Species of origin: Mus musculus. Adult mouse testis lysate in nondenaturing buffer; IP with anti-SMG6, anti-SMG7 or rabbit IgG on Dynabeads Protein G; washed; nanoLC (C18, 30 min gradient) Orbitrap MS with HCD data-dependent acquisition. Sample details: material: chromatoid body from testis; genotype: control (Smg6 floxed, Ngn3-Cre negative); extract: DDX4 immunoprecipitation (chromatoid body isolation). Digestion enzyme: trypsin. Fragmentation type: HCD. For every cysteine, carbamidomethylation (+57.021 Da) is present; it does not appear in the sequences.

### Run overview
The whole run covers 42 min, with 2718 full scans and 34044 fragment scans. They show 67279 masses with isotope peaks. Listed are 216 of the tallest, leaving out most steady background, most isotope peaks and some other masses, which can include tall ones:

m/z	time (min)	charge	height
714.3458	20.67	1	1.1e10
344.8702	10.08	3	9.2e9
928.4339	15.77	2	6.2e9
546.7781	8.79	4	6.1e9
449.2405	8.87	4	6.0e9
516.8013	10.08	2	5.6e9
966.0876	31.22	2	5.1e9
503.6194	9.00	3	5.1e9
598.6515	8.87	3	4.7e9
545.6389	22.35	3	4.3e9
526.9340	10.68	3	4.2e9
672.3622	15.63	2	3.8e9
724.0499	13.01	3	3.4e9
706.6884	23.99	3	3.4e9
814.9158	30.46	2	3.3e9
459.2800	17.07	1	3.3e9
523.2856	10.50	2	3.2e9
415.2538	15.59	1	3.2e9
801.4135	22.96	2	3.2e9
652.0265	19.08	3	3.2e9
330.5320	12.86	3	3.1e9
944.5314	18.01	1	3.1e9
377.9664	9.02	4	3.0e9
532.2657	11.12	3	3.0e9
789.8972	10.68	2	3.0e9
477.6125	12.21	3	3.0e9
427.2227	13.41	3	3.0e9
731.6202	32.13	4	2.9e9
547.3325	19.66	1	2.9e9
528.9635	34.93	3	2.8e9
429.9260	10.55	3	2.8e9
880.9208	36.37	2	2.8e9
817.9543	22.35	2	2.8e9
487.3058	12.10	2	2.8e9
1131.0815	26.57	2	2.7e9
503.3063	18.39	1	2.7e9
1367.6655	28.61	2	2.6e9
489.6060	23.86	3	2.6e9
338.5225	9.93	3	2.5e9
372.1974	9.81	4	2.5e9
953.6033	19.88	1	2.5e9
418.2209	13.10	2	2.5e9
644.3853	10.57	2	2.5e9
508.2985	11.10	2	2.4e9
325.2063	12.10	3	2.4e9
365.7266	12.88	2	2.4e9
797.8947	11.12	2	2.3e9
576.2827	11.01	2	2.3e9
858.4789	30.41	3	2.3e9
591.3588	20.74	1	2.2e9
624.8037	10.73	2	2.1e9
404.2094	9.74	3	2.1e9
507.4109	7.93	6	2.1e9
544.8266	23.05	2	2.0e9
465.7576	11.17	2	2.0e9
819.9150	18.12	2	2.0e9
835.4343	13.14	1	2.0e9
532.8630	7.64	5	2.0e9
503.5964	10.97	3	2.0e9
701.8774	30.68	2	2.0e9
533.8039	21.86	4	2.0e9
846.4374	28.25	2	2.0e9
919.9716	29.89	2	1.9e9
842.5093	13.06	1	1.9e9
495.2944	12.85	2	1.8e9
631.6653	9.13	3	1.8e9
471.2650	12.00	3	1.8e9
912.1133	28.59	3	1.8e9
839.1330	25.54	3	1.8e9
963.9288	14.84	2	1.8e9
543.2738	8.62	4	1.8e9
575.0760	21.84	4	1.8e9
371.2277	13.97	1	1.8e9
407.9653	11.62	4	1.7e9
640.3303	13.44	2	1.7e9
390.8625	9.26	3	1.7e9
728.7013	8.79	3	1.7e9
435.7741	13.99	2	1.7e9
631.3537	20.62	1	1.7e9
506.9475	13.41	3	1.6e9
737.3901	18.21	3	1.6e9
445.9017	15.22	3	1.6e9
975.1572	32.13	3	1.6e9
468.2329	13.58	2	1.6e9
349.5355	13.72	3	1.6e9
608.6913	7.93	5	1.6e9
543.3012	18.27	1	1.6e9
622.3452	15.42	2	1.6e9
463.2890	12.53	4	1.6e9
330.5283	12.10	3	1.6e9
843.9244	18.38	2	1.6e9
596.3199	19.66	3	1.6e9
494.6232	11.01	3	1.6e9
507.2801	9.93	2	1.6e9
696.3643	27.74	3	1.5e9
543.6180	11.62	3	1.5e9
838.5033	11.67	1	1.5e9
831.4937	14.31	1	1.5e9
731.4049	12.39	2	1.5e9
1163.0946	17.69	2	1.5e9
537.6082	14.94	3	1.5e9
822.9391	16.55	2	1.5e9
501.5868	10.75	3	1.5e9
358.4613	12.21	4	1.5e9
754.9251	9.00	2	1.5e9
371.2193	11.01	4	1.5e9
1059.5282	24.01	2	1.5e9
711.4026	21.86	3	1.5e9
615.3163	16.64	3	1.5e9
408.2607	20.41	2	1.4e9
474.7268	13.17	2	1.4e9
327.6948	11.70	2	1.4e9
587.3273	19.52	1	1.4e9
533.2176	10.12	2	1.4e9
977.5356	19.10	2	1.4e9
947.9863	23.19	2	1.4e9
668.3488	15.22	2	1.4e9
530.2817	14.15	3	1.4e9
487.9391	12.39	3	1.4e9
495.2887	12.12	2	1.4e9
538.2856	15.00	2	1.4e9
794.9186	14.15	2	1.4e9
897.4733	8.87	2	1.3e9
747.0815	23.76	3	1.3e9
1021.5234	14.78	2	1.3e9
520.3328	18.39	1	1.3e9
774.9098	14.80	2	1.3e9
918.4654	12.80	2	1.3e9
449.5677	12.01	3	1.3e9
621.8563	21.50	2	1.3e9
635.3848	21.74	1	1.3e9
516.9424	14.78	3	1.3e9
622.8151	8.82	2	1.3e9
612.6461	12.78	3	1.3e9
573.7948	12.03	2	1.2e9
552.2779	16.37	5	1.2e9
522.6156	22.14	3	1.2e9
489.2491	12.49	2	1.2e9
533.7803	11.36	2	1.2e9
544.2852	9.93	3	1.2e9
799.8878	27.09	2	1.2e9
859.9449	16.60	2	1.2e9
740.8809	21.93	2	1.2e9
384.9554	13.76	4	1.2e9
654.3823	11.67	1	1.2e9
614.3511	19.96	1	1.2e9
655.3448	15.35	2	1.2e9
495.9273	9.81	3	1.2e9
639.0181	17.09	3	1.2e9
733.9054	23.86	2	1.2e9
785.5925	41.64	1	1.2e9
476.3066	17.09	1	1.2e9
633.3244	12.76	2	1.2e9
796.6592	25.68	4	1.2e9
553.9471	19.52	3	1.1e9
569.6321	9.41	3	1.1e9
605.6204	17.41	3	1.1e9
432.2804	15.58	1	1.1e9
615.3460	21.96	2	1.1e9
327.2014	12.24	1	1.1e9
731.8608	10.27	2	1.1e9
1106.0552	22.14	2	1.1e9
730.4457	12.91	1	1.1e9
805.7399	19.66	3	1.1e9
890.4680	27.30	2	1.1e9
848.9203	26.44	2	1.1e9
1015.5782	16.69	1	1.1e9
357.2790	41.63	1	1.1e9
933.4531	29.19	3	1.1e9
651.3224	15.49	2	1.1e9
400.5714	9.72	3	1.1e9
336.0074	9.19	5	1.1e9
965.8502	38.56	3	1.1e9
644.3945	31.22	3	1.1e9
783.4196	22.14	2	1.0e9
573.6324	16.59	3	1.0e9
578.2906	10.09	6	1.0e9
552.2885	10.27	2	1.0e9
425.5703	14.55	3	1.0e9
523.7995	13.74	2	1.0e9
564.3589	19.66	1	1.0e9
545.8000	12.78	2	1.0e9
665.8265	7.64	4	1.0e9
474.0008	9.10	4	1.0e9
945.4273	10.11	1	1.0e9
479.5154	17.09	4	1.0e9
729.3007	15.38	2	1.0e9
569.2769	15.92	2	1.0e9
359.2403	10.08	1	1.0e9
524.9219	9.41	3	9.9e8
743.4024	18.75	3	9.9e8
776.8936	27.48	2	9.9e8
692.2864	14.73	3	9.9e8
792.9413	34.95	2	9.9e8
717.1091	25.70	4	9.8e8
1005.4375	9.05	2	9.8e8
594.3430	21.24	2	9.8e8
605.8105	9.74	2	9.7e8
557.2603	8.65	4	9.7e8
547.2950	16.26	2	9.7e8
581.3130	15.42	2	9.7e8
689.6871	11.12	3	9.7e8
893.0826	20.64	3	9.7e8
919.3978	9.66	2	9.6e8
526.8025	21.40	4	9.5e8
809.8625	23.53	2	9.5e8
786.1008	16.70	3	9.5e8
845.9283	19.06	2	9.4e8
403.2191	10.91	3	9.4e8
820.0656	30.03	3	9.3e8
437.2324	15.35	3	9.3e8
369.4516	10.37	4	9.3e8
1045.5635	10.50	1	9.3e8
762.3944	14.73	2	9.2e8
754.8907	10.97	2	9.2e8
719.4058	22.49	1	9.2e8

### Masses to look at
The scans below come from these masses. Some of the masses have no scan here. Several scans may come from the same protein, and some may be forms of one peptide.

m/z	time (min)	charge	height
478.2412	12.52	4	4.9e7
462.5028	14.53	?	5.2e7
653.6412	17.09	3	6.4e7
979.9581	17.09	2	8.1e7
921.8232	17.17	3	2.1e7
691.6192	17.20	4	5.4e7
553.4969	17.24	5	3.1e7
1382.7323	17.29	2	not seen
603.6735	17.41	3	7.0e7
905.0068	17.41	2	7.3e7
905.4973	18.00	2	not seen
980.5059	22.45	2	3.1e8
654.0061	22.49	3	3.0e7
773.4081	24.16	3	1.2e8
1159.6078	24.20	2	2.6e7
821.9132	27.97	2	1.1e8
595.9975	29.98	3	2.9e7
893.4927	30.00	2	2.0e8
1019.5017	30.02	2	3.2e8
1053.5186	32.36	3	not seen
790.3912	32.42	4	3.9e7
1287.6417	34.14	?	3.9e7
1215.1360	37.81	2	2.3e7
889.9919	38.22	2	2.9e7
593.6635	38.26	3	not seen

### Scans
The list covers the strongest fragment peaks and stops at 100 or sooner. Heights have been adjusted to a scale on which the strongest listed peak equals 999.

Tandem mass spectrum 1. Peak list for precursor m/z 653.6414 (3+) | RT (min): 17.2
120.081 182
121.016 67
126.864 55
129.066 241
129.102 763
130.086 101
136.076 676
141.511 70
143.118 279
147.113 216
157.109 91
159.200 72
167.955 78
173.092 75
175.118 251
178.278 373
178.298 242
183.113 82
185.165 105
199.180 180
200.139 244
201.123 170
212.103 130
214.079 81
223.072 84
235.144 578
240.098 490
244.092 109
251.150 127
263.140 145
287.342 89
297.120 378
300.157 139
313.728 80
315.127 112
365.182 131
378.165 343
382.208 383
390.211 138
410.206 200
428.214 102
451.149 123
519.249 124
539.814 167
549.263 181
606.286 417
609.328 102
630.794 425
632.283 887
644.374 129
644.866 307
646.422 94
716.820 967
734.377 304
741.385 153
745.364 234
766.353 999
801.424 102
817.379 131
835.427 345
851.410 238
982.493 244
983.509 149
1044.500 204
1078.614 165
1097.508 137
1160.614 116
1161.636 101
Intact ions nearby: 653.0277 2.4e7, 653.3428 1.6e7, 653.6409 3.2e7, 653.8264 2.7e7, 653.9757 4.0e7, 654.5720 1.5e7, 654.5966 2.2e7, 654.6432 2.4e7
Annotation: y1 at 175.118; y3 at 390.211; y4 at 519.249; y5 at 606.286; y6 at 734.377; y7 at 835.427; y8 at 982.493; y9 at 1097.508; y9++ at 549.263; y10++ at 630.794; y12++ at 716.820; y13++ at 766.353; y15++ at 851.410; b3 at 315.127; b4 at 428.214; y1-H2O at 157.109; b2-H2O at 240.098; b3-H2O at 297.120; b4-H2O at 410.206; imm F at 120.081; imm Y at 136.076
Match: EQGIVGDYDFTKSESQR
Estimated probability: 99%

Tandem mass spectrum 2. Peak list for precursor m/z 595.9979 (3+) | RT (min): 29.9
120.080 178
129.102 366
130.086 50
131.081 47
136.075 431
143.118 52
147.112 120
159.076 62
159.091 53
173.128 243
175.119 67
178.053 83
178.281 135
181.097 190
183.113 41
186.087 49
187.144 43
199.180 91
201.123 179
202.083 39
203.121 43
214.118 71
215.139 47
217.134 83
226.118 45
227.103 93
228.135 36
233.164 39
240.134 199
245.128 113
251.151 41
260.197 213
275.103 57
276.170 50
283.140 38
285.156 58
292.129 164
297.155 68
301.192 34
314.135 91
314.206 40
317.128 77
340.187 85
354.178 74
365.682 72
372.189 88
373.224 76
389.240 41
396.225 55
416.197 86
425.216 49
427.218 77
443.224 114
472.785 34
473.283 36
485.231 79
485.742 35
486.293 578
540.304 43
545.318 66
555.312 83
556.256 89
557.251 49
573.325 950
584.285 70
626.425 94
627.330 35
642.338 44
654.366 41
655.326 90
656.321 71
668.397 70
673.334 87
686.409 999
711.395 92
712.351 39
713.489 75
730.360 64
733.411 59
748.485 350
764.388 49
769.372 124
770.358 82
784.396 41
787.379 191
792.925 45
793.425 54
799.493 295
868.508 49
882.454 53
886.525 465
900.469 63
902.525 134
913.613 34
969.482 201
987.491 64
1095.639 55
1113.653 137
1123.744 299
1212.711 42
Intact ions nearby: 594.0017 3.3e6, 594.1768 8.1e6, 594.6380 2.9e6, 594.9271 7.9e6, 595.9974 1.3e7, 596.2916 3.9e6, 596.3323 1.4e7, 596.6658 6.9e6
Annotation: y1 at 147.112; y2 at 260.197; y3 at 389.240; y4 at 486.293; y5 at 573.325; y6 at 686.409; y7 at 799.493; y8 at 886.525; y11 at 1113.653; y12 at 1212.711; b2 at 159.076; b4 at 372.189; b5 at 443.224; b7 at 673.334; b8 at 730.360; b9 at 787.379; b10 at 900.469; b11 at 987.491; y1-H2O at 129.102; y1-NH3 at 130.086; y5-H2O at 555.312; y6-H2O at 668.397; y8-H2O at 868.508; y11-H2O at 1095.639; b3-H2O at 240.134; b4-H2O at 354.178; b5-H2O at 425.216; b6-H2O at 556.256; b7-H2O at 655.326; b8-H2O at 712.351; b9-H2O at 769.372; b9-NH3 at 770.358; b10-H2O at 882.454; b11-H2O at 969.482; a2 at 131.081; internal-LS-CO at 173.128; internal-LS-H2O at 183.113; internal-NA at 186.087; internal-LS at 201.123; internal-VN at 214.118; internal-PE at 227.103; internal-GGL at 228.135; internal-VNA at 285.156; internal-SPE at 314.135; internal-LSL at 314.206; internal-NAM at 317.128; internal-PEL at 340.187; internal-VNAM at 416.197; internal-LSPE at 427.218
Match: ASVNAMVGGLSLLSPELK
Estimated probability: 99%

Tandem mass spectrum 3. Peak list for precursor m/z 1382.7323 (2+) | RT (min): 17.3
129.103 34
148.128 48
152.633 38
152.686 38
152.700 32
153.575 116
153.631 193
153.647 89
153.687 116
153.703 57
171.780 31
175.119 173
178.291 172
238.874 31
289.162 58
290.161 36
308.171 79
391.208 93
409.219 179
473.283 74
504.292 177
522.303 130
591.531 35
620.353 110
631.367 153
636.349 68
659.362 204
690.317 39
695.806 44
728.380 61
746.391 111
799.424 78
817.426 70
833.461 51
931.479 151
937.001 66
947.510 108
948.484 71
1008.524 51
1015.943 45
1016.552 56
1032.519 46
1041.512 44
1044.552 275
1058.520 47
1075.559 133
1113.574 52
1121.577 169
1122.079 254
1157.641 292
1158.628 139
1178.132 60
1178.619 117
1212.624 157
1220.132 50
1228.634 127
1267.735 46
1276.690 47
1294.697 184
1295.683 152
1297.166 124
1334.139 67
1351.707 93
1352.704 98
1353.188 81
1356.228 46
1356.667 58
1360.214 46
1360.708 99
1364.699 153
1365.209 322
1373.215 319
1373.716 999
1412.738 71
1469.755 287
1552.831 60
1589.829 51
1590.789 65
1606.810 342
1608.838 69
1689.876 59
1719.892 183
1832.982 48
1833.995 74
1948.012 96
Annotation: y1 at 175.119; y2 at 289.162; y4 at 473.283; y5 at 620.353; y7 at 833.461; y8 at 947.510; y9 at 1075.559; y10 at 1212.624; y12 at 1412.738; y13 at 1469.755; y14 at 1606.810; y15 at 1719.892; y16 at 1832.982; y20++ at 1121.577; y21++ at 1178.132; y22++ at 1228.634; y23++ at 1297.166; b3 at 308.171; b4 at 409.219; b5 at 522.303; b6 at 659.362; b7 at 746.391; b8 at 817.426; b9 at 931.479; b10 at 1044.552; b11 at 1157.641; b12 at 1294.697; b13 at 1351.707; y9-NH3 at 1058.520; y22-NH3++ at 1220.132; b3-H2O at 290.161; b4-H2O at 391.208; b5-H2O at 504.292; b7-H2O at 728.380; b8-H2O at 799.424; b12-H2O at 1276.690; a6 at 631.367; precursor-H2O++ at 1373.215; precursor-NH3++ at 1373.716; y20++ M+1 at 1122.079; b13 M+1 at 1352.704; y16 M+1 at 1833.995
Match: GLHTLHSANIIHGSLHQNNVFALNR picked at isotope +1
Estimated probability: 99%

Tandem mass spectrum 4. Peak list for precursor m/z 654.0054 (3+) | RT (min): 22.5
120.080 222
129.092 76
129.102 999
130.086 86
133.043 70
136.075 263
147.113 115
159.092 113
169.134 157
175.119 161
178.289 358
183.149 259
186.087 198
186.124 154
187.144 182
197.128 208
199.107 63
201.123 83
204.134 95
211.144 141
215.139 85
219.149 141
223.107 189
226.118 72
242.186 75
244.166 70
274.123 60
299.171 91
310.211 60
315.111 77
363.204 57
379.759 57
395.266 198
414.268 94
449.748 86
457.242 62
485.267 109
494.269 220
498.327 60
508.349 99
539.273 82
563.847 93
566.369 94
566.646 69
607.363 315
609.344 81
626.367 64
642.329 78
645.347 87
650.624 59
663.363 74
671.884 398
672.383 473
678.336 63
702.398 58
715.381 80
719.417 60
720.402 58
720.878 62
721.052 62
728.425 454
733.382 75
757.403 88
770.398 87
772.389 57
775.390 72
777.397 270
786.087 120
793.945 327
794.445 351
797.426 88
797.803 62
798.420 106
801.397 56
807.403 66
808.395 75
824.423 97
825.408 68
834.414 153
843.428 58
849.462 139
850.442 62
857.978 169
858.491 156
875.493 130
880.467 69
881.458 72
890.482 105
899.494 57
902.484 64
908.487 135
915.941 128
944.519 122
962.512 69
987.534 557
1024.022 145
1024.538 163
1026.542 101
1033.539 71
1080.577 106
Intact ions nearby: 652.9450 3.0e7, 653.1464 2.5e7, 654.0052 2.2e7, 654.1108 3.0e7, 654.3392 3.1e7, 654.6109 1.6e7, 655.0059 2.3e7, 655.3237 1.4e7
Annotation: y1 at 147.113; y7 at 777.397; y8 at 890.482; y9 at 987.534; y9++ at 494.269; b2 at 186.087; b3 at 299.171; b5 at 457.242; y1-H2O at 129.102; y1-NH3 at 130.086; y2-H2O at 242.186; y9-H2O++ at 485.267; b9-H2O at 824.423; b9-NH3 at 825.408
Match: ANLSAVQASMPLTSEEALK
Estimated probability: 90%

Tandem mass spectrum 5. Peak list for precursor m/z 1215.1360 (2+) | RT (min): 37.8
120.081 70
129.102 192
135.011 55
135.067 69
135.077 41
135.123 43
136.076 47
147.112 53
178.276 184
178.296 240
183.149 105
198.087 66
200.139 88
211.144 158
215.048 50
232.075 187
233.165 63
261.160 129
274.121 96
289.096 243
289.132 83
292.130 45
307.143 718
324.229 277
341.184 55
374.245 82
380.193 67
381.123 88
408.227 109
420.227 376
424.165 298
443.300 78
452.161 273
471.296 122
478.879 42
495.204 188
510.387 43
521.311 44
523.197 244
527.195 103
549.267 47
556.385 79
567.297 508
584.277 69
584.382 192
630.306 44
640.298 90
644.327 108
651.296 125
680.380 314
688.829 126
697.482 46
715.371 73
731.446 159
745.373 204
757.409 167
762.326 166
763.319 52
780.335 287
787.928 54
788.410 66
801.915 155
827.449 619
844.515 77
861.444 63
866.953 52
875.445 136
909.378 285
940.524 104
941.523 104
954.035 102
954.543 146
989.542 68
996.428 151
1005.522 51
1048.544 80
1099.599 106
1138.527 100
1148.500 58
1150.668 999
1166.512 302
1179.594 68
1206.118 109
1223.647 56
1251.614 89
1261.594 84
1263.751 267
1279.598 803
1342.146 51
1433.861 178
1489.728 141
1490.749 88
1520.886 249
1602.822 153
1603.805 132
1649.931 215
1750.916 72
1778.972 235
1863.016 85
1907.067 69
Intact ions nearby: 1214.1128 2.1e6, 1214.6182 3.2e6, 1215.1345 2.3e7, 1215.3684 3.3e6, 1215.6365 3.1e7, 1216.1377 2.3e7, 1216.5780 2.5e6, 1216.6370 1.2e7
Annotation: y1 at 147.112; y2 at 307.143; y3 at 420.227; y4 at 567.297; y5 at 680.380; y6 at 827.449; y7 at 940.524; y9 at 1150.668; y10 at 1263.751; y12 at 1433.861; y13 at 1520.886; y14 at 1649.931; y15 at 1778.972; y16 at 1907.067; y16++ at 954.035; y19++ at 1099.599; b2 at 232.075; b3 at 289.096; b4 at 452.161; b5 at 523.197; b6 at 651.296; b7 at 780.335; b8 at 909.378; b11 at 1166.512; b12 at 1279.598; b12++ at 640.298; b13++ at 688.829; b14 at 1489.728; b14++ at 745.373; b15 at 1602.822; b15++ at 801.915; b16++ at 875.445; b18++ at 1005.522; y1-H2O at 129.102; y2-H2O at 289.132; b7-H2O at 762.326; b11-H2O at 1148.500; b12-H2O at 1261.594; a4 at 424.165; a5 at 495.204; precursor-H2O++ at 1206.118; internal-LP-CO at 183.149; internal-AK at 200.139; internal-LP at 211.144; internal-IF-CO at 233.165; internal-IF at 261.160; internal-LC at 274.121; internal-GYA at 292.130; internal-LLP at 324.229; internal-LIF at 374.245; internal-CGY at 381.123; internal-FLF at 408.227; internal-PLIF at 471.296; internal-IFLF at 521.311; internal-PLIFL at 584.382; internal-PLIFLF at 731.446; imm F at 120.081; imm Y at 136.076; y7 M+1 at 941.523; y16++ M+1 at 954.543
Match: ACGYAKEESGLLPLIFLFLCK
Estimated probability: 99%

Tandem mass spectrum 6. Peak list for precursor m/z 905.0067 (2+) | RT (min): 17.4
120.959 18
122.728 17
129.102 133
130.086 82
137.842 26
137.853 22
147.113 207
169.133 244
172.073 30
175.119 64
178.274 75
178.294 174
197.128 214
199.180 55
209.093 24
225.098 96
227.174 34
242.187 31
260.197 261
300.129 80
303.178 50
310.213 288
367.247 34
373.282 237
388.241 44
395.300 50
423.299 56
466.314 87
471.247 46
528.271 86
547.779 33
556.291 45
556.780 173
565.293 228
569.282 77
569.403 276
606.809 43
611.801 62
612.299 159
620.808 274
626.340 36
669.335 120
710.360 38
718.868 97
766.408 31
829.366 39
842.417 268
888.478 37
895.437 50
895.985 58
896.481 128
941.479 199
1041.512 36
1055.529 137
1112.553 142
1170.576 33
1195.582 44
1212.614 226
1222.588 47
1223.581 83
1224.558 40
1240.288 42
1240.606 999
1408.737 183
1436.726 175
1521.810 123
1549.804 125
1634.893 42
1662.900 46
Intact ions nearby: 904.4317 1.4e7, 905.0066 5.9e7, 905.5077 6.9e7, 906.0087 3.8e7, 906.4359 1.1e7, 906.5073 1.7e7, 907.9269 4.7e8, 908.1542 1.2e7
Annotation: y1 at 147.113; y2 at 260.197; y3 at 373.282; y5 at 569.403; b3 at 367.247; b4 at 466.314; b5 at 626.340; b7 at 842.417; b8 at 941.479; b8++ at 471.247; b9 at 1055.529; b9++ at 528.271; b10 at 1112.553; b10++ at 556.780; b11 at 1240.606; b11++ at 620.808; b12++ at 669.335; b13 at 1436.726; b13++ at 718.868; b14 at 1549.804; b15 at 1662.900; y1-H2O at 129.102; y1-NH3 at 130.086; y2-H2O at 242.187; y15-H2O at 1634.893; b10-H2O++ at 547.779; b11-H2O at 1222.588; b11-NH3 at 1223.581; b11-H2O++ at 611.801; b11-NH3++ at 612.299; b13-NH3++ at 710.360; b14-H2O++ at 766.408; a11 at 1212.614; a13 at 1408.737; a14 at 1521.810; internal-PV-CO at 169.133; internal-NG at 172.073; internal-PV at 197.128; internal-LL-CO at 199.180; internal-LL at 227.174; internal-NGQ at 300.129; internal-PLV at 310.213; internal-PVLL at 423.299
Match: RPLVCSEVNGQPVLLK
Estimated probability: 99%

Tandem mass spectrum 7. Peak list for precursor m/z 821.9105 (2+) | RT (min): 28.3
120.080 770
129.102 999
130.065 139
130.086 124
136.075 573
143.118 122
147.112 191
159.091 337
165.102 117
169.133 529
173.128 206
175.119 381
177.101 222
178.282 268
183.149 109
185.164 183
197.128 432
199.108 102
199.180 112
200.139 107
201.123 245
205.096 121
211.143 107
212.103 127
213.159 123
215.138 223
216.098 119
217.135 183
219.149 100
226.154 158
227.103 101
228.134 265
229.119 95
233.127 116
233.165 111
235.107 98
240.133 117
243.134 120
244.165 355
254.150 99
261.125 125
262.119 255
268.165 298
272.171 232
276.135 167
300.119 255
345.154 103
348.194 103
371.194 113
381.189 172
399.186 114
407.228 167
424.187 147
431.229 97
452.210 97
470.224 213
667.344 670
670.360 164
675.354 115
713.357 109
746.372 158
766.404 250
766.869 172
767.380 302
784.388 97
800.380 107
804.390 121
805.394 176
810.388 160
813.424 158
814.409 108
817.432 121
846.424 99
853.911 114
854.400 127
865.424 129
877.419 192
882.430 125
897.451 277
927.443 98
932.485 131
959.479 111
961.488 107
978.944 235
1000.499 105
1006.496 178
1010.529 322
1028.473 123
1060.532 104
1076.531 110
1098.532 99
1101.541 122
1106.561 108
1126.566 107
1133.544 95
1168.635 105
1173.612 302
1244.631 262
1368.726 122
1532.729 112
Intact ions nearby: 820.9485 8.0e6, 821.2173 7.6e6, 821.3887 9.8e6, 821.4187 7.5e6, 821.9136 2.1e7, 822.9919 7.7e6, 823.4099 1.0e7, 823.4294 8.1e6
Annotation: y1 at 147.112; y2 at 244.165; y3 at 407.228; y5 at 667.344; y6 at 766.404; y7 at 897.451; y8 at 1010.529; y9 at 1173.612; y10 at 1244.631; b3 at 300.119; b4 at 399.186; b5 at 470.224; b7 at 746.372; b8 at 877.419; y1-H2O at 129.102; y1-NH3 at 130.086; y2-H2O at 226.154; b5-H2O at 452.210; a4 at 371.194; internal-PVA at 268.165; internal-PYY at 424.187; internal-PVAY at 431.229; internal-PVAYLM at 675.354; imm Y at 136.075
Match: SDPVAYLMVPYYPK
Estimated probability: 99%

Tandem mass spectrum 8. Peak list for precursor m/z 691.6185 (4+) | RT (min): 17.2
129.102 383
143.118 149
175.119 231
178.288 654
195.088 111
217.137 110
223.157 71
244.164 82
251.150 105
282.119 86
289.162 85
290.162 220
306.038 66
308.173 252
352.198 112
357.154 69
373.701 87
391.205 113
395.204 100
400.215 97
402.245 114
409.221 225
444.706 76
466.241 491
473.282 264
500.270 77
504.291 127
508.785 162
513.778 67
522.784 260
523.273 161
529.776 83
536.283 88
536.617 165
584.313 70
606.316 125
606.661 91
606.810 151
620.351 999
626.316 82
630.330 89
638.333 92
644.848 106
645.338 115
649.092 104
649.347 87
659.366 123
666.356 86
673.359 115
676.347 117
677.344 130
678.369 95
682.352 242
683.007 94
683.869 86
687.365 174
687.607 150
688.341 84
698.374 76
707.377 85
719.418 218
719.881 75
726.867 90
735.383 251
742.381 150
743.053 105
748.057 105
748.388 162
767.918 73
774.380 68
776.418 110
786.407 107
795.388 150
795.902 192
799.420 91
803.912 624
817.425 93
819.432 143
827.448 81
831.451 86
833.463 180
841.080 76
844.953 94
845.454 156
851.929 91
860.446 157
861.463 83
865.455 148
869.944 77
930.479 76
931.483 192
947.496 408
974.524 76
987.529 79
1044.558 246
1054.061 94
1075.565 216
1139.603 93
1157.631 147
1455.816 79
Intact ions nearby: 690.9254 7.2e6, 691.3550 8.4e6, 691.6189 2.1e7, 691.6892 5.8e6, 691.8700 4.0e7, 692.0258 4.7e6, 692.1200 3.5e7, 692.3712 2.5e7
Annotation: y1 at 175.119; y2 at 289.162; y3 at 402.245; y4 at 473.282; y5 at 620.351; y6 at 719.418; y7 at 833.463; y8 at 947.496; y9 at 1075.565; y10++ at 606.810; y13++ at 735.383; y14++ at 803.912; y14+++ at 536.283; y15++ at 860.446; y18+++ at 673.359; y20+++ at 748.057; y22+++ at 819.432; y23++++ at 649.092; b3 at 308.173; b4 at 409.221; b6 at 659.366; b7++ at 373.701; b8 at 817.425; b9 at 931.483; b9++ at 466.241; b10 at 1044.558; b10++ at 522.784; b11 at 1157.631; b14++ at 719.881; b15++ at 776.418; b16++ at 844.953; b17+++ at 606.316; b19+++ at 682.352; y8-NH3 at 930.479; y9-NH3++ at 529.776; y13-NH3++ at 726.867; b3-H2O at 290.162; b4-H2O at 391.205; b5-H2O at 504.291; b8-H2O at 799.420; b8-H2O++ at 400.215; b10-H2O++ at 513.778; b15-NH3++ at 767.918; a2 at 143.118; precursor-NH3++++ at 687.365; internal-HG at 195.088; internal-LH-CO at 223.157; internal-LH at 251.150; internal-HGS at 282.119; internal-LHT at 352.198; internal-QNN at 357.154; internal-IHGS at 395.204; y14+++ M+1 at 536.617; y23++++ M+1 at 649.347; y20+++ M+1 at 748.388; b16++ M+1 at 845.454
Match: GLHTLHSANIIHGSLHQNNVFALNR
Estimated probability: 99%

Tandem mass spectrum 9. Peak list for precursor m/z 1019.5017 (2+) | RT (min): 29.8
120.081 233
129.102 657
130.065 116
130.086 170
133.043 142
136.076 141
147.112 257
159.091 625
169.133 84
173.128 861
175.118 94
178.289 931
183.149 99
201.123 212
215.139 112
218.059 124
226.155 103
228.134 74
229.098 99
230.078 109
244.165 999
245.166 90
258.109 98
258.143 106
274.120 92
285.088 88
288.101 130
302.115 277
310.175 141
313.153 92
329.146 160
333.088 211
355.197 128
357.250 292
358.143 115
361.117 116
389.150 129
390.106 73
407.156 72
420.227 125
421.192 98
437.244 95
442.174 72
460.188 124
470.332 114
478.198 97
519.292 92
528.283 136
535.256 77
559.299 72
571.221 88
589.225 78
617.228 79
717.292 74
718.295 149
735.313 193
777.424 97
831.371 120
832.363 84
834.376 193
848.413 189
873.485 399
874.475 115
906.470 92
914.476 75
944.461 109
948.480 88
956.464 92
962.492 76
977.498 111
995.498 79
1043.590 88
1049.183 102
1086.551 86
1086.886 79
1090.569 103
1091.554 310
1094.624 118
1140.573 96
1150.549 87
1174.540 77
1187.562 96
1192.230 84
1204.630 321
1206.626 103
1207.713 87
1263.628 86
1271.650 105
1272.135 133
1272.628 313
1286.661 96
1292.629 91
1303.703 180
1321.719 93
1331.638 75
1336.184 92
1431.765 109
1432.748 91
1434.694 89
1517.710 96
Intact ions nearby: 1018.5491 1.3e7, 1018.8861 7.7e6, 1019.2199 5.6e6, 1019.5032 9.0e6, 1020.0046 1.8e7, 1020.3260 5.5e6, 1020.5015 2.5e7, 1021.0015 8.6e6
Annotation: y1 at 147.112; y2 at 244.165; y3 at 357.250; y4 at 470.332; y6 at 777.424; y7 at 906.470; y8 at 977.498; y9 at 1091.554; y10 at 1204.630; y11 at 1303.703; y12 at 1431.765; b4 at 407.156; b5 at 478.198; b8 at 834.376; y1-H2O at 129.102; y1-NH3 at 130.086; y2-H2O at 226.155; y11-NH3 at 1286.661; b3-H2O at 288.101; b4-H2O at 389.150; b5-H2O at 460.188; b6-H2O at 589.225; b7-H2O at 717.292; internal-AEQ at 329.146; internal-AEC at 361.117; internal-CFL at 421.192; imm F at 120.081; imm C(cam) at 133.043; y2 M+1 at 245.166
Match: SSMTAEQVLNAECFLLPK
Estimated probability: 99%

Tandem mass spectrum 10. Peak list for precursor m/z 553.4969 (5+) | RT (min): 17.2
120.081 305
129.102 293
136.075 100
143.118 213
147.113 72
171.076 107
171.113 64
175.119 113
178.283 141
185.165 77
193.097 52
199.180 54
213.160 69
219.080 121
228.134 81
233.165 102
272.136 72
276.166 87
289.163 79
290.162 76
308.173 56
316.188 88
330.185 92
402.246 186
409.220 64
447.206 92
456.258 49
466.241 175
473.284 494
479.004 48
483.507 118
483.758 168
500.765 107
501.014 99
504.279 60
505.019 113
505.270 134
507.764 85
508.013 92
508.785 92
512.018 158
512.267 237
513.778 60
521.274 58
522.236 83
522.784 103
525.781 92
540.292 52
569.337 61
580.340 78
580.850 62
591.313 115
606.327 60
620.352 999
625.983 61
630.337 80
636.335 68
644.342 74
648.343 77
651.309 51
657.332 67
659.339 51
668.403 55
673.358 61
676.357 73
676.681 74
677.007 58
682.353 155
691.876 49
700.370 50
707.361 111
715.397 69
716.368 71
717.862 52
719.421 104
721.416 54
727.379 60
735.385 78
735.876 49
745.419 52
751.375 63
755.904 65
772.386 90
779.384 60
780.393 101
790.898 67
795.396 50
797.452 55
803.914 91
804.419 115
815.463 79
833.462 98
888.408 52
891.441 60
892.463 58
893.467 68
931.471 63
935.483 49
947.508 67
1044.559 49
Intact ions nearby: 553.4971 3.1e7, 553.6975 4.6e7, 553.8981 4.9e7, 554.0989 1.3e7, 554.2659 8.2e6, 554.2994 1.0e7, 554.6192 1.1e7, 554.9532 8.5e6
Same neutral mass as scan 8, in a different charge state and at about the same time. Recurring here: scan 8's y4, y5, y6, y7, y8, y13++, y14++ and y18+++.
Annotation: y1 at 175.119; y2 at 289.163; y3 at 402.246; y4 at 473.284; y5 at 620.352; y6 at 719.421; y7 at 833.462; y8 at 947.508; y13++ at 735.385; y14++ at 803.914; y18+++ at 673.358; b2 at 171.113; b3 at 308.173; b4 at 409.220; b6++ at 330.185; b9 at 931.471; b9++ at 466.241; b10 at 1044.559; b10++ at 522.784; b17+++ at 606.327; b18+++ at 644.342; b19+++ at 682.353; y2-NH3 at 272.136; y4-NH3 at 456.258; y14-NH3++ at 795.396; b3-H2O at 290.162; b10-H2O++ at 513.778; a2 at 143.118; internal-NI at 228.134; imm F at 120.081; y14++ M+1 at 804.419
Match: GLHTLHSANIIHGSLHQNNVFALNR
Estimated probability: 99%

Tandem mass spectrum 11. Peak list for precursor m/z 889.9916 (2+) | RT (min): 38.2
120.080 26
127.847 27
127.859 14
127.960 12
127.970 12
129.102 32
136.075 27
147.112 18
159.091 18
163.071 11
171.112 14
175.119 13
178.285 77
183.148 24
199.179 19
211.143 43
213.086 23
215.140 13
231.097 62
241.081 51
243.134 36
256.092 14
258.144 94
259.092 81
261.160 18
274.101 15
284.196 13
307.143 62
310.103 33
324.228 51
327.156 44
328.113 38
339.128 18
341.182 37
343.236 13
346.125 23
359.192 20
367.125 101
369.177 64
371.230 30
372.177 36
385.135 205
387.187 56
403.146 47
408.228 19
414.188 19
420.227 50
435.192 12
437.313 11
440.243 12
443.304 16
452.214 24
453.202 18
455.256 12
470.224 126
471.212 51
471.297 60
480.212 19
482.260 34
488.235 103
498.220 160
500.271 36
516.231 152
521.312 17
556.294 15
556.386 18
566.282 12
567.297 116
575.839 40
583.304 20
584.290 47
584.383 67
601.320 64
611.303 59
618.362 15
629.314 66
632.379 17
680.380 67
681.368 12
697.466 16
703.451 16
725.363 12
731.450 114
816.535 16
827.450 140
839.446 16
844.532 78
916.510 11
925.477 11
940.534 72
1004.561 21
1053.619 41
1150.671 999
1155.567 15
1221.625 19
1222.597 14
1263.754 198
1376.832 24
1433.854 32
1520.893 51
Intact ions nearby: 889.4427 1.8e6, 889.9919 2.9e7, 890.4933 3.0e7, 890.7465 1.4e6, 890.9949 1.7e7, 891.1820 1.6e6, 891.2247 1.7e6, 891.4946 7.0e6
Relative to scan 5, the neutral mass is about 650.29 Da lighter. The peaks in common include that scan's y4, y5, y6, y7, y9, y10, y12 and y13. Shifted by that mass: scan 5's b8 to 259.092 (b2 here), b11 to 516.231 (b5 here), b12 to 629.314 (b6 here), b14 to 839.446 (b8 here).
Annotation: y1 at 147.112; y2 at 307.143; y3 at 420.227; y4 at 567.297; y5 at 680.380; y6 at 827.450; y7 at 940.534; y8 at 1053.619; y9 at 1150.671; y9++ at 575.839; y10 at 1263.754; y10++ at 632.379; y11 at 1376.832; y12 at 1433.854; y13 at 1520.893; b2 at 259.092; b3 at 346.125; b4 at 403.146; b5 at 516.231; b6 at 629.314; b8 at 839.446; y1-H2O at 129.102; b2-H2O at 241.081; b3-H2O at 328.113; b4-H2O at 385.135; b5-H2O at 498.220; b6-H2O at 611.303; a2 at 231.097; a5 at 488.235; a6 at 601.320; internal-GL at 171.112; internal-LP-CO at 183.148; internal-LP at 211.143; internal-ESG-H2O at 256.092; internal-SGL at 258.144; internal-IF at 261.160; internal-ESG at 274.101; internal-GLL at 284.196; internal-LLP at 324.228; internal-SGLL at 371.230; internal-ESGL at 387.187; internal-FLF at 408.228; internal-LLPL at 437.313; internal-PLIF at 471.297; internal-IFLF at 521.312; internal-PLIFL at 584.383; internal-PLIFLF at 731.450; imm F at 120.080
Match: EESGLLPLIFLFLCK
Estimated probability: 99%

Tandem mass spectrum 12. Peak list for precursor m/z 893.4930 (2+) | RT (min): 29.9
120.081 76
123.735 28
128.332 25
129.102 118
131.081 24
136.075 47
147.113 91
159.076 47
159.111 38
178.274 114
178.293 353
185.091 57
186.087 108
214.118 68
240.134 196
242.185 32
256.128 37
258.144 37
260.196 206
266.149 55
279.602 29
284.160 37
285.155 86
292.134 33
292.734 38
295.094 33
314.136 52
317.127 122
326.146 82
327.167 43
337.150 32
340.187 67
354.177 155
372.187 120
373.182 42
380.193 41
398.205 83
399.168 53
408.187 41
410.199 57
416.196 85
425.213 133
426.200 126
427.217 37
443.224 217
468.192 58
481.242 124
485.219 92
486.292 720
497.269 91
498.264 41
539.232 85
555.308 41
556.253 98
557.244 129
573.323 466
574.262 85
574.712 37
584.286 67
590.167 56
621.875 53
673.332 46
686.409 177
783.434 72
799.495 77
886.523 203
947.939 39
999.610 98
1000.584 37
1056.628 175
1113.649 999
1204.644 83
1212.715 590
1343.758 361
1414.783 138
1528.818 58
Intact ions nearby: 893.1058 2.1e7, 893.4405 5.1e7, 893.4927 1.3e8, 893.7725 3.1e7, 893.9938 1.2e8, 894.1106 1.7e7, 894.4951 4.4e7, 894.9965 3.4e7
Same neutral mass as scan 2, in a different charge state and at about the same time. Shared peaks include that scan's y2, y4, y5, y6, y7, y8, y11 and y12.
Annotation: y1 at 147.113; y2 at 260.196; y4 at 486.292; y5 at 573.323; y6 at 686.409; y7 at 799.495; y8 at 886.523; y9 at 999.610; y10 at 1056.628; y11 at 1113.649; y12 at 1212.715; y13 at 1343.758; y14 at 1414.783; b2 at 159.076; b3 at 258.144; b4 at 372.187; b5 at 443.224; b6 at 574.262; b7 at 673.332; y1-H2O at 129.102; y2-H2O at 242.185; y5-H2O at 555.308; b3-H2O at 240.134; b4-H2O at 354.177; b5-H2O at 425.213; b5-NH3 at 426.200; b6-H2O at 556.253; a2 at 131.081; internal-SP at 185.091; internal-NA at 186.087; internal-VN at 214.118; internal-VNA at 285.155; internal-SPE at 314.136; internal-NAM at 317.127; internal-PEL at 340.187; internal-VNAM at 416.196; internal-LSPE at 427.217
Match: ASVNAMVGGLSLLSPELK
Estimated probability: 99%

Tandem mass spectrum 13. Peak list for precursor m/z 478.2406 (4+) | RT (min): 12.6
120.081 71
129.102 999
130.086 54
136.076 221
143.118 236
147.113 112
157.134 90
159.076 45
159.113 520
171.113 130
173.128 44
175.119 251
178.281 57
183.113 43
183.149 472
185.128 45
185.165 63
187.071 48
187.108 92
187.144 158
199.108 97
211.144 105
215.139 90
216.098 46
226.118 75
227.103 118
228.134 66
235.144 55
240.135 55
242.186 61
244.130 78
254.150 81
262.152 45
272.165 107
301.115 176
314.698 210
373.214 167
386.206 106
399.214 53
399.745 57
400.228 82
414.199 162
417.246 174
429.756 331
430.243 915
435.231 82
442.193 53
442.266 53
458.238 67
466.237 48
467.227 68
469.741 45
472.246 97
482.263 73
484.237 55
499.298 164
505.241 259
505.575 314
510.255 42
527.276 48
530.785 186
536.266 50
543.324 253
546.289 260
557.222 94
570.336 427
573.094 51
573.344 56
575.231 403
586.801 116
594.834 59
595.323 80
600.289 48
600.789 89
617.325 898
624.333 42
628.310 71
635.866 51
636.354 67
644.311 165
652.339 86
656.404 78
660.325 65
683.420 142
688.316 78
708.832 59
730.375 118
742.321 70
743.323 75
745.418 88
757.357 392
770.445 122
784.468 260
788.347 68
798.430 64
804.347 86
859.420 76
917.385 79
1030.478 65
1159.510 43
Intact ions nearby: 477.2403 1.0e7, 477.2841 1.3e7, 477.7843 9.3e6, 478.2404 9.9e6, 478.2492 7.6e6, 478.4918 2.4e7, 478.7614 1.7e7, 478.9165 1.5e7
Annotation: y1 at 175.119; y2 at 262.152; y3 at 399.214; y4 at 527.276; y5 at 628.310; y6 at 788.347; y7 at 917.385; y8 at 1030.478; y9 at 1159.510; y10++ at 644.311; y11++ at 708.832; y12++ at 757.357; y12+++ at 505.241; b2 at 187.108; b15-H2O++ at 859.420; a2 at 159.113; y12+++ M+1 at 505.575
Match: SVPIPEKEIECTQHSR
Estimated probability: 99%
Likely co-fragmented peptide: ADNLIPGTR (2+, m/z 478.76): b2 at 187.071; b3 at 301.115; b4 at 414.199; y4 at 430.243; y5 at 543.324; b6 at 624.333

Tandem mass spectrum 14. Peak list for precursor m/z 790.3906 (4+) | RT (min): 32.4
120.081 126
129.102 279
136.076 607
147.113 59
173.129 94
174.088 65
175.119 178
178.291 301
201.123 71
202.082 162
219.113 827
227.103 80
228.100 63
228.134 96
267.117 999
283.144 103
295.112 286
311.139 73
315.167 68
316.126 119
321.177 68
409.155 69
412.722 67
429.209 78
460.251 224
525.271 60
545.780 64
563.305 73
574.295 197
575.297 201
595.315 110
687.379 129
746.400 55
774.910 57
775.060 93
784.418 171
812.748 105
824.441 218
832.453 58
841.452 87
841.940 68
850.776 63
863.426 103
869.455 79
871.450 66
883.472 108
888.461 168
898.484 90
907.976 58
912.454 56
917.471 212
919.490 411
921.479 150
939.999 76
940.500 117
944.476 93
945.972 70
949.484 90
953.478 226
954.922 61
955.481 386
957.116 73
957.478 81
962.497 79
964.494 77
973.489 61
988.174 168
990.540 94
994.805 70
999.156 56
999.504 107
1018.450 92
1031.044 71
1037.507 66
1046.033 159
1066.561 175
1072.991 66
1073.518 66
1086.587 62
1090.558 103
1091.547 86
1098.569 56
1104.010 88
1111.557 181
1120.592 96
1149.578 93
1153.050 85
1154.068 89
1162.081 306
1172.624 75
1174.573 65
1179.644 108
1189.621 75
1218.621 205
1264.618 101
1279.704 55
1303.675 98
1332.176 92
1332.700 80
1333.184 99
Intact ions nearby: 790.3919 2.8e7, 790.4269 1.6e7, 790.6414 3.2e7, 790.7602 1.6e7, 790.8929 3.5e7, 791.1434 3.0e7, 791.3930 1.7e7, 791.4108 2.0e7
Annotation: y1 at 147.113; y3 at 321.177; y5 at 563.305; y8 at 919.490; y8++ at 460.251; y10 at 1149.578; y10++ at 575.297; y11 at 1264.618; y16++ at 945.972; y18++ at 1046.033; y19++ at 1111.557; y20++ at 1162.081; y20+++ at 775.060; y21++ at 1218.621; y21+++ at 812.748; y23++ at 1303.675; y23+++ at 869.455; y24++ at 1332.176; y24+++ at 888.461; y25+++ at 917.471; y26+++ at 955.481; y27+++ at 999.156; b2 at 295.112; b3 at 409.155; y1-H2O at 129.102; a2 at 267.117; internal-SL-CO at 173.129; internal-NS-CO at 174.088; internal-SL at 201.123; internal-NS at 202.082; internal-EP at 227.103; internal-GGL at 228.134; internal-SGGL at 315.167; internal-NSGG at 316.126; imm Y at 136.076
Match: YMNSGGLLTMSLERDLLDTEPMKELSSK
Estimated probability: 99%
Likely co-fragmented peptide: KFDVNTSAVQVLIEHIGNLDR (3+, m/z 790.09): y1 at 175.119; y5 at 574.295; y6 at 687.379; y7 at 824.441; b8 at 863.426; y8 at 953.478; b9 at 962.497; y9 at 1066.561; b10 at 1090.558; y10 at 1179.644; b11 at 1189.621

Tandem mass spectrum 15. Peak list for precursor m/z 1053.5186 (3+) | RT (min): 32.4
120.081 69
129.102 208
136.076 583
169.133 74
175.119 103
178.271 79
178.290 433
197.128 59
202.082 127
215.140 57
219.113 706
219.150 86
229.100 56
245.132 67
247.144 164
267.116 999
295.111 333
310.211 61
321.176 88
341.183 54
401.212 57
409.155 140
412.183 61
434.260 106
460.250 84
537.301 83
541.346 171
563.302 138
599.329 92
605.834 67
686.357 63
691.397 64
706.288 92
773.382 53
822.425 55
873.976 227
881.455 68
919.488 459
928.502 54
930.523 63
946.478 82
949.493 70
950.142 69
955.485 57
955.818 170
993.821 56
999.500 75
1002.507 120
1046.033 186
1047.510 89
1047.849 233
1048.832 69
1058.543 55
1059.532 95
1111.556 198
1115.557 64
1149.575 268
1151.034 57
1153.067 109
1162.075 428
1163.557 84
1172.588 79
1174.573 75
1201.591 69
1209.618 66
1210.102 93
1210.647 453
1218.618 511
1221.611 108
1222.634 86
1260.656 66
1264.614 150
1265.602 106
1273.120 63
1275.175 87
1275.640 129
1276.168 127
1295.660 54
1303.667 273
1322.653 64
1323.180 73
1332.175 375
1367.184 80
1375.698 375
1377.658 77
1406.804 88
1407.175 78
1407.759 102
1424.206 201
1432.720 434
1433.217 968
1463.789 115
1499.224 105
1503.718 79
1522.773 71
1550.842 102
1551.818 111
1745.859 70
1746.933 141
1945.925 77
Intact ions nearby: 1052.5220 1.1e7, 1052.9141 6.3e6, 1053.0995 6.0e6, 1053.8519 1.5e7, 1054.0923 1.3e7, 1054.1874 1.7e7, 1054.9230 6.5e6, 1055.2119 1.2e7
Same neutral mass as scan 14, in a different charge state and at about the same time. The peaks in common include that scan's y11, y18++, y19++, y20++, y21++, y23++, y24++ and y26+++.
Annotation: y3 at 321.176; y4 at 434.260; y5 at 563.302; y6 at 691.397; y8 at 919.488; y8++ at 460.250; y10 at 1149.575; y11 at 1264.614; y15++ at 881.455; y17++ at 1002.507; y18++ at 1046.033; y19++ at 1111.556; y20++ at 1162.075; y21++ at 1218.618; y22++ at 1275.175; y23++ at 1303.667; y24++ at 1332.175; y25++ at 1375.698; y26++ at 1432.720; y26+++ at 955.485; b2 at 295.111; b3 at 409.155; y1-H2O at 129.102; y20-H2O++ at 1153.067; y21-H2O++ at 1209.618; y21-NH3++ at 1210.102; y24-H2O++ at 1323.180; y25-NH3++ at 1367.184; y26-NH3++ at 1424.206; b7-NH3 at 706.288; a2 at 267.116; precursor-H2O+++ at 1047.510; precursor-NH3+++ at 1047.849; internal-LT-H2O at 197.128; internal-NS at 202.082; internal-LT at 215.140; internal-PM at 229.100; internal-PMKELS at 686.357; imm Y at 136.076; y26+++ M+1 at 955.818; y26++ M+1 at 1433.217
Match: YMNSGGLLTMSLERDLLDTEPMKELSSK
Estimated probability: 99%

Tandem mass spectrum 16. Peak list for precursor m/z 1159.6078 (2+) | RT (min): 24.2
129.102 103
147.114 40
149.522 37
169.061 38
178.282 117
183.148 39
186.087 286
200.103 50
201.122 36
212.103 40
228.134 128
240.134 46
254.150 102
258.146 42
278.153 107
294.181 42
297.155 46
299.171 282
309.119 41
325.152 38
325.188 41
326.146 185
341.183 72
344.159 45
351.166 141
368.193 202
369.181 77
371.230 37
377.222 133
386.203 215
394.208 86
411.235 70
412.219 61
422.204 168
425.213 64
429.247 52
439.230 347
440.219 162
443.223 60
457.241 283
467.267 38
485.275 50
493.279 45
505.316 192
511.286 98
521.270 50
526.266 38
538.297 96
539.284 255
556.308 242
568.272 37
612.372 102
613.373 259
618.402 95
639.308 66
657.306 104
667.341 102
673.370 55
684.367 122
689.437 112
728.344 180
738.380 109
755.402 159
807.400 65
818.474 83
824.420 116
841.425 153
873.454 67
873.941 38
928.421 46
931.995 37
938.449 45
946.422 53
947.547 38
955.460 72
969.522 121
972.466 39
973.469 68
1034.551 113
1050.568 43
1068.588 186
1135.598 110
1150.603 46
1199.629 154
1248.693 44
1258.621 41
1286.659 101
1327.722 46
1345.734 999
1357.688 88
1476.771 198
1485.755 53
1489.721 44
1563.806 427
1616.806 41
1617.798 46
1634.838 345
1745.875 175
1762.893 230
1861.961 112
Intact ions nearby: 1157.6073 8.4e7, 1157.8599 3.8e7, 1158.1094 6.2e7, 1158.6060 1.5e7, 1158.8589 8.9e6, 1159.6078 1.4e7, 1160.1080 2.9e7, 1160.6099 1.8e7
Compared with scan 4, this peptide measures about 358.21 Da heavier. Shared peaks include scan 4's b2, b3, b5 and y1. Moved by the same mass, divided by the ion's charge: that scan's y7 to 1135.598 (y10 here), y8 to 1248.693 (y11 here), y9 to 1345.734 (y12 here), y9++ to 673.370 (y12++ here).
Annotation: y1 at 147.114; y2 at 278.153; y3 at 377.222; y4 at 505.316; y5 at 618.402; y6 at 689.437; y7 at 818.474; y9 at 1034.551; y10 at 1135.598; y11 at 1248.693; y12 at 1345.734; y12++ at 673.370; y13 at 1476.771; y14 at 1563.806; y15 at 1634.838; y16 at 1762.893; y17 at 1861.961; b2 at 186.087; b3 at 299.171; b4 at 386.203; b5 at 457.241; b6 at 556.308; b7 at 684.367; b8 at 755.402; b10 at 973.469; y1-H2O at 129.102; y12-H2O at 1327.722; y15-NH3 at 1617.798; y16-NH3 at 1745.875; y16-NH3++ at 873.454; b2-NH3 at 169.061; b4-H2O at 368.193; b4-NH3 at 369.181; b5-H2O at 439.230; b5-NH3 at 440.219; b6-H2O at 538.297; b6-NH3 at 539.284; b7-NH3 at 667.341; b8-NH3 at 738.380; b9-H2O at 824.420; b10-H2O at 955.460; a5 at 429.247; precursor-H2O++ at 1150.603; internal-QA at 200.103; internal-LS at 201.122; internal-NL at 228.134; internal-SAV-H2O at 240.134; internal-SAV at 258.146; internal-LSAV at 371.230; internal-PLTSEE at 657.306
Match: ANLSAVQASMPLTSEEALKVMK
Estimated probability: 99%

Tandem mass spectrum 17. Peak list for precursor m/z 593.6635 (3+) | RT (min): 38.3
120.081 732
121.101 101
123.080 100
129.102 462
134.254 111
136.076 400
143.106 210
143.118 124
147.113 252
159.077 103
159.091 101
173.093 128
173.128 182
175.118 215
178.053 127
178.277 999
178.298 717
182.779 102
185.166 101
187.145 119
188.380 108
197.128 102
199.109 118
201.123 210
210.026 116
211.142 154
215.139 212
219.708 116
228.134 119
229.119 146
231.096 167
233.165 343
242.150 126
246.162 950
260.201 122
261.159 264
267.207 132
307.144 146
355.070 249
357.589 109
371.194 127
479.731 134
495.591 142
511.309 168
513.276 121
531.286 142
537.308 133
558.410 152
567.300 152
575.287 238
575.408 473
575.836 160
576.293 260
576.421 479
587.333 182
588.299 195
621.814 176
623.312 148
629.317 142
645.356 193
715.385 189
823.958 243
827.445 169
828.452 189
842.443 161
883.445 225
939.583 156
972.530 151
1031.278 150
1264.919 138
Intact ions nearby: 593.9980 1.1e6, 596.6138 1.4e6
The same neutral mass as scan 11, in a different charge state and at about the same time. The peaks in common include scan 11's b6, y1, y2, y4, y6 and y9++.
Annotation: y1 at 147.113; y2 at 307.144; y4 at 567.300; y6 at 827.445; y9++ at 575.836; b6 at 629.317; y1-H2O at 129.102; a2 at 231.096; imm F at 120.081
Match: EESGLLPLIFLFLCK
Estimated probability: 90%

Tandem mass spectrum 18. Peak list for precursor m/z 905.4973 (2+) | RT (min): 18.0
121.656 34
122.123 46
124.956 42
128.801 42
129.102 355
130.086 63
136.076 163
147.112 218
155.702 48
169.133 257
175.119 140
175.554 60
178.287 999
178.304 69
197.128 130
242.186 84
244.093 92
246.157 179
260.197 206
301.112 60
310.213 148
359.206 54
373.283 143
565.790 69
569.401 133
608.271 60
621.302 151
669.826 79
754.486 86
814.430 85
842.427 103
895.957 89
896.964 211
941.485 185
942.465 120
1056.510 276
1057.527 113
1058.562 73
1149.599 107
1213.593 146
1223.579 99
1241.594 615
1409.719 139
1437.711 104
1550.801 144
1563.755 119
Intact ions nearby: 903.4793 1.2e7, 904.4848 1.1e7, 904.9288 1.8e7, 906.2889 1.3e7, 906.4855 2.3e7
Compared with scan 6, the neutral mass is about 0.98 Da heavier. Shared peaks include that scan's b7, b8, y1, y2, y3 and y5. Shifted by that mass, divided by the ion's charge: scan 6's b9 to 1056.510, b11 to 1241.594, b11++ to 621.302, b12++ to 669.826, b13 to 1437.711.
Annotation: y1 at 147.112; y2 at 260.197; y3 at 373.283; y5 at 569.401; y7 at 754.486; b7 at 842.427; b8 at 941.485; b9 at 1056.510; b11 at 1241.594; b11++ at 621.302; b12++ at 669.826; b13 at 1437.711; b14 at 1550.801; y1-H2O at 129.102; y1-NH3 at 130.086; y2-H2O at 242.186; b11-H2O at 1223.579; a11 at 1213.593; a13 at 1409.719; internal-N[+0.9840]GQ at 301.112; internal-PLV at 310.213
Match: RPLVCSEVN[+0.9840]GQPVLLK
Estimated probability: 98%

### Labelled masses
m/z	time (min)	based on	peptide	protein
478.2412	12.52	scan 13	SVPIPEKEIECTQHSR	Stk31
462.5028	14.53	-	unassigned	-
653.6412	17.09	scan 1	EQGIVGDYDFTKSESQR	Stk31
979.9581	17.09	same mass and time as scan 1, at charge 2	EQGIVGDYDFTKSESQR	Stk31
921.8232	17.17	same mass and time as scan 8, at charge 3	GLHTLHSANIIHGSLHQNNVFALNR	Stk31
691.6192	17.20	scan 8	GLHTLHSANIIHGSLHQNNVFALNR	Stk31
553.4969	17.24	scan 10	GLHTLHSANIIHGSLHQNNVFALNR	Stk31
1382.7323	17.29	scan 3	GLHTLHSANIIHGSLHQNNVFALNR picked at isotope +1	Stk31
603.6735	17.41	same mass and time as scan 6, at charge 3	RPLVCSEVNGQPVLLK	Stk31
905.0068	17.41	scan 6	RPLVCSEVNGQPVLLK	Stk31
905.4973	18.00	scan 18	RPLVCSEVN[+0.9840]GQPVLLK	Stk31
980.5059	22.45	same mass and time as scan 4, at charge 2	ANLSAVQASMPLTSEEALK	Stk31
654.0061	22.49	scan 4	ANLSAVQASMPLTSEEALK	Stk31
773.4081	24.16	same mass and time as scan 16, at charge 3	ANLSAVQASMPLTSEEALKVMK	Stk31
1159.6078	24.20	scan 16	ANLSAVQASMPLTSEEALKVMK	Stk31
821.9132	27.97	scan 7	SDPVAYLMVPYYPK	Stk31
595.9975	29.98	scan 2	ASVNAMVGGLSLLSPELK	Stk31
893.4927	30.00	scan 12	ASVNAMVGGLSLLSPELK	Stk31
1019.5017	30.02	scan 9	SSMTAEQVLNAECFLLPK	Stk31
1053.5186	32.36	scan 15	YMNSGGLLTMSLERDLLDTEPMKELSSK	Stk31
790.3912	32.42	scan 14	YMNSGGLLTMSLERDLLDTEPMKELSSK	Stk31
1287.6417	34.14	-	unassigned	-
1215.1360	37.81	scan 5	ACGYAKEESGLLPLIFLFLCK	Stk31
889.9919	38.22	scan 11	EESGLLPLIFLFLCK	Stk31
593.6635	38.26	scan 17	EESGLLPLIFLFLCK	Stk31

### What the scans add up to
- Scans 1, 2, 3, 4, 5, 6, 7, 8, 9, 10, 11, 12, 13, 14, 15, 16, 17 and 18: 12 peptides of Serine/threonine-protein kinase 31 (Stk31, Q99MW1). These scans cover residues 716-759, 781-837, 842-901, 960-977 and 980-995 of its 1018 residues.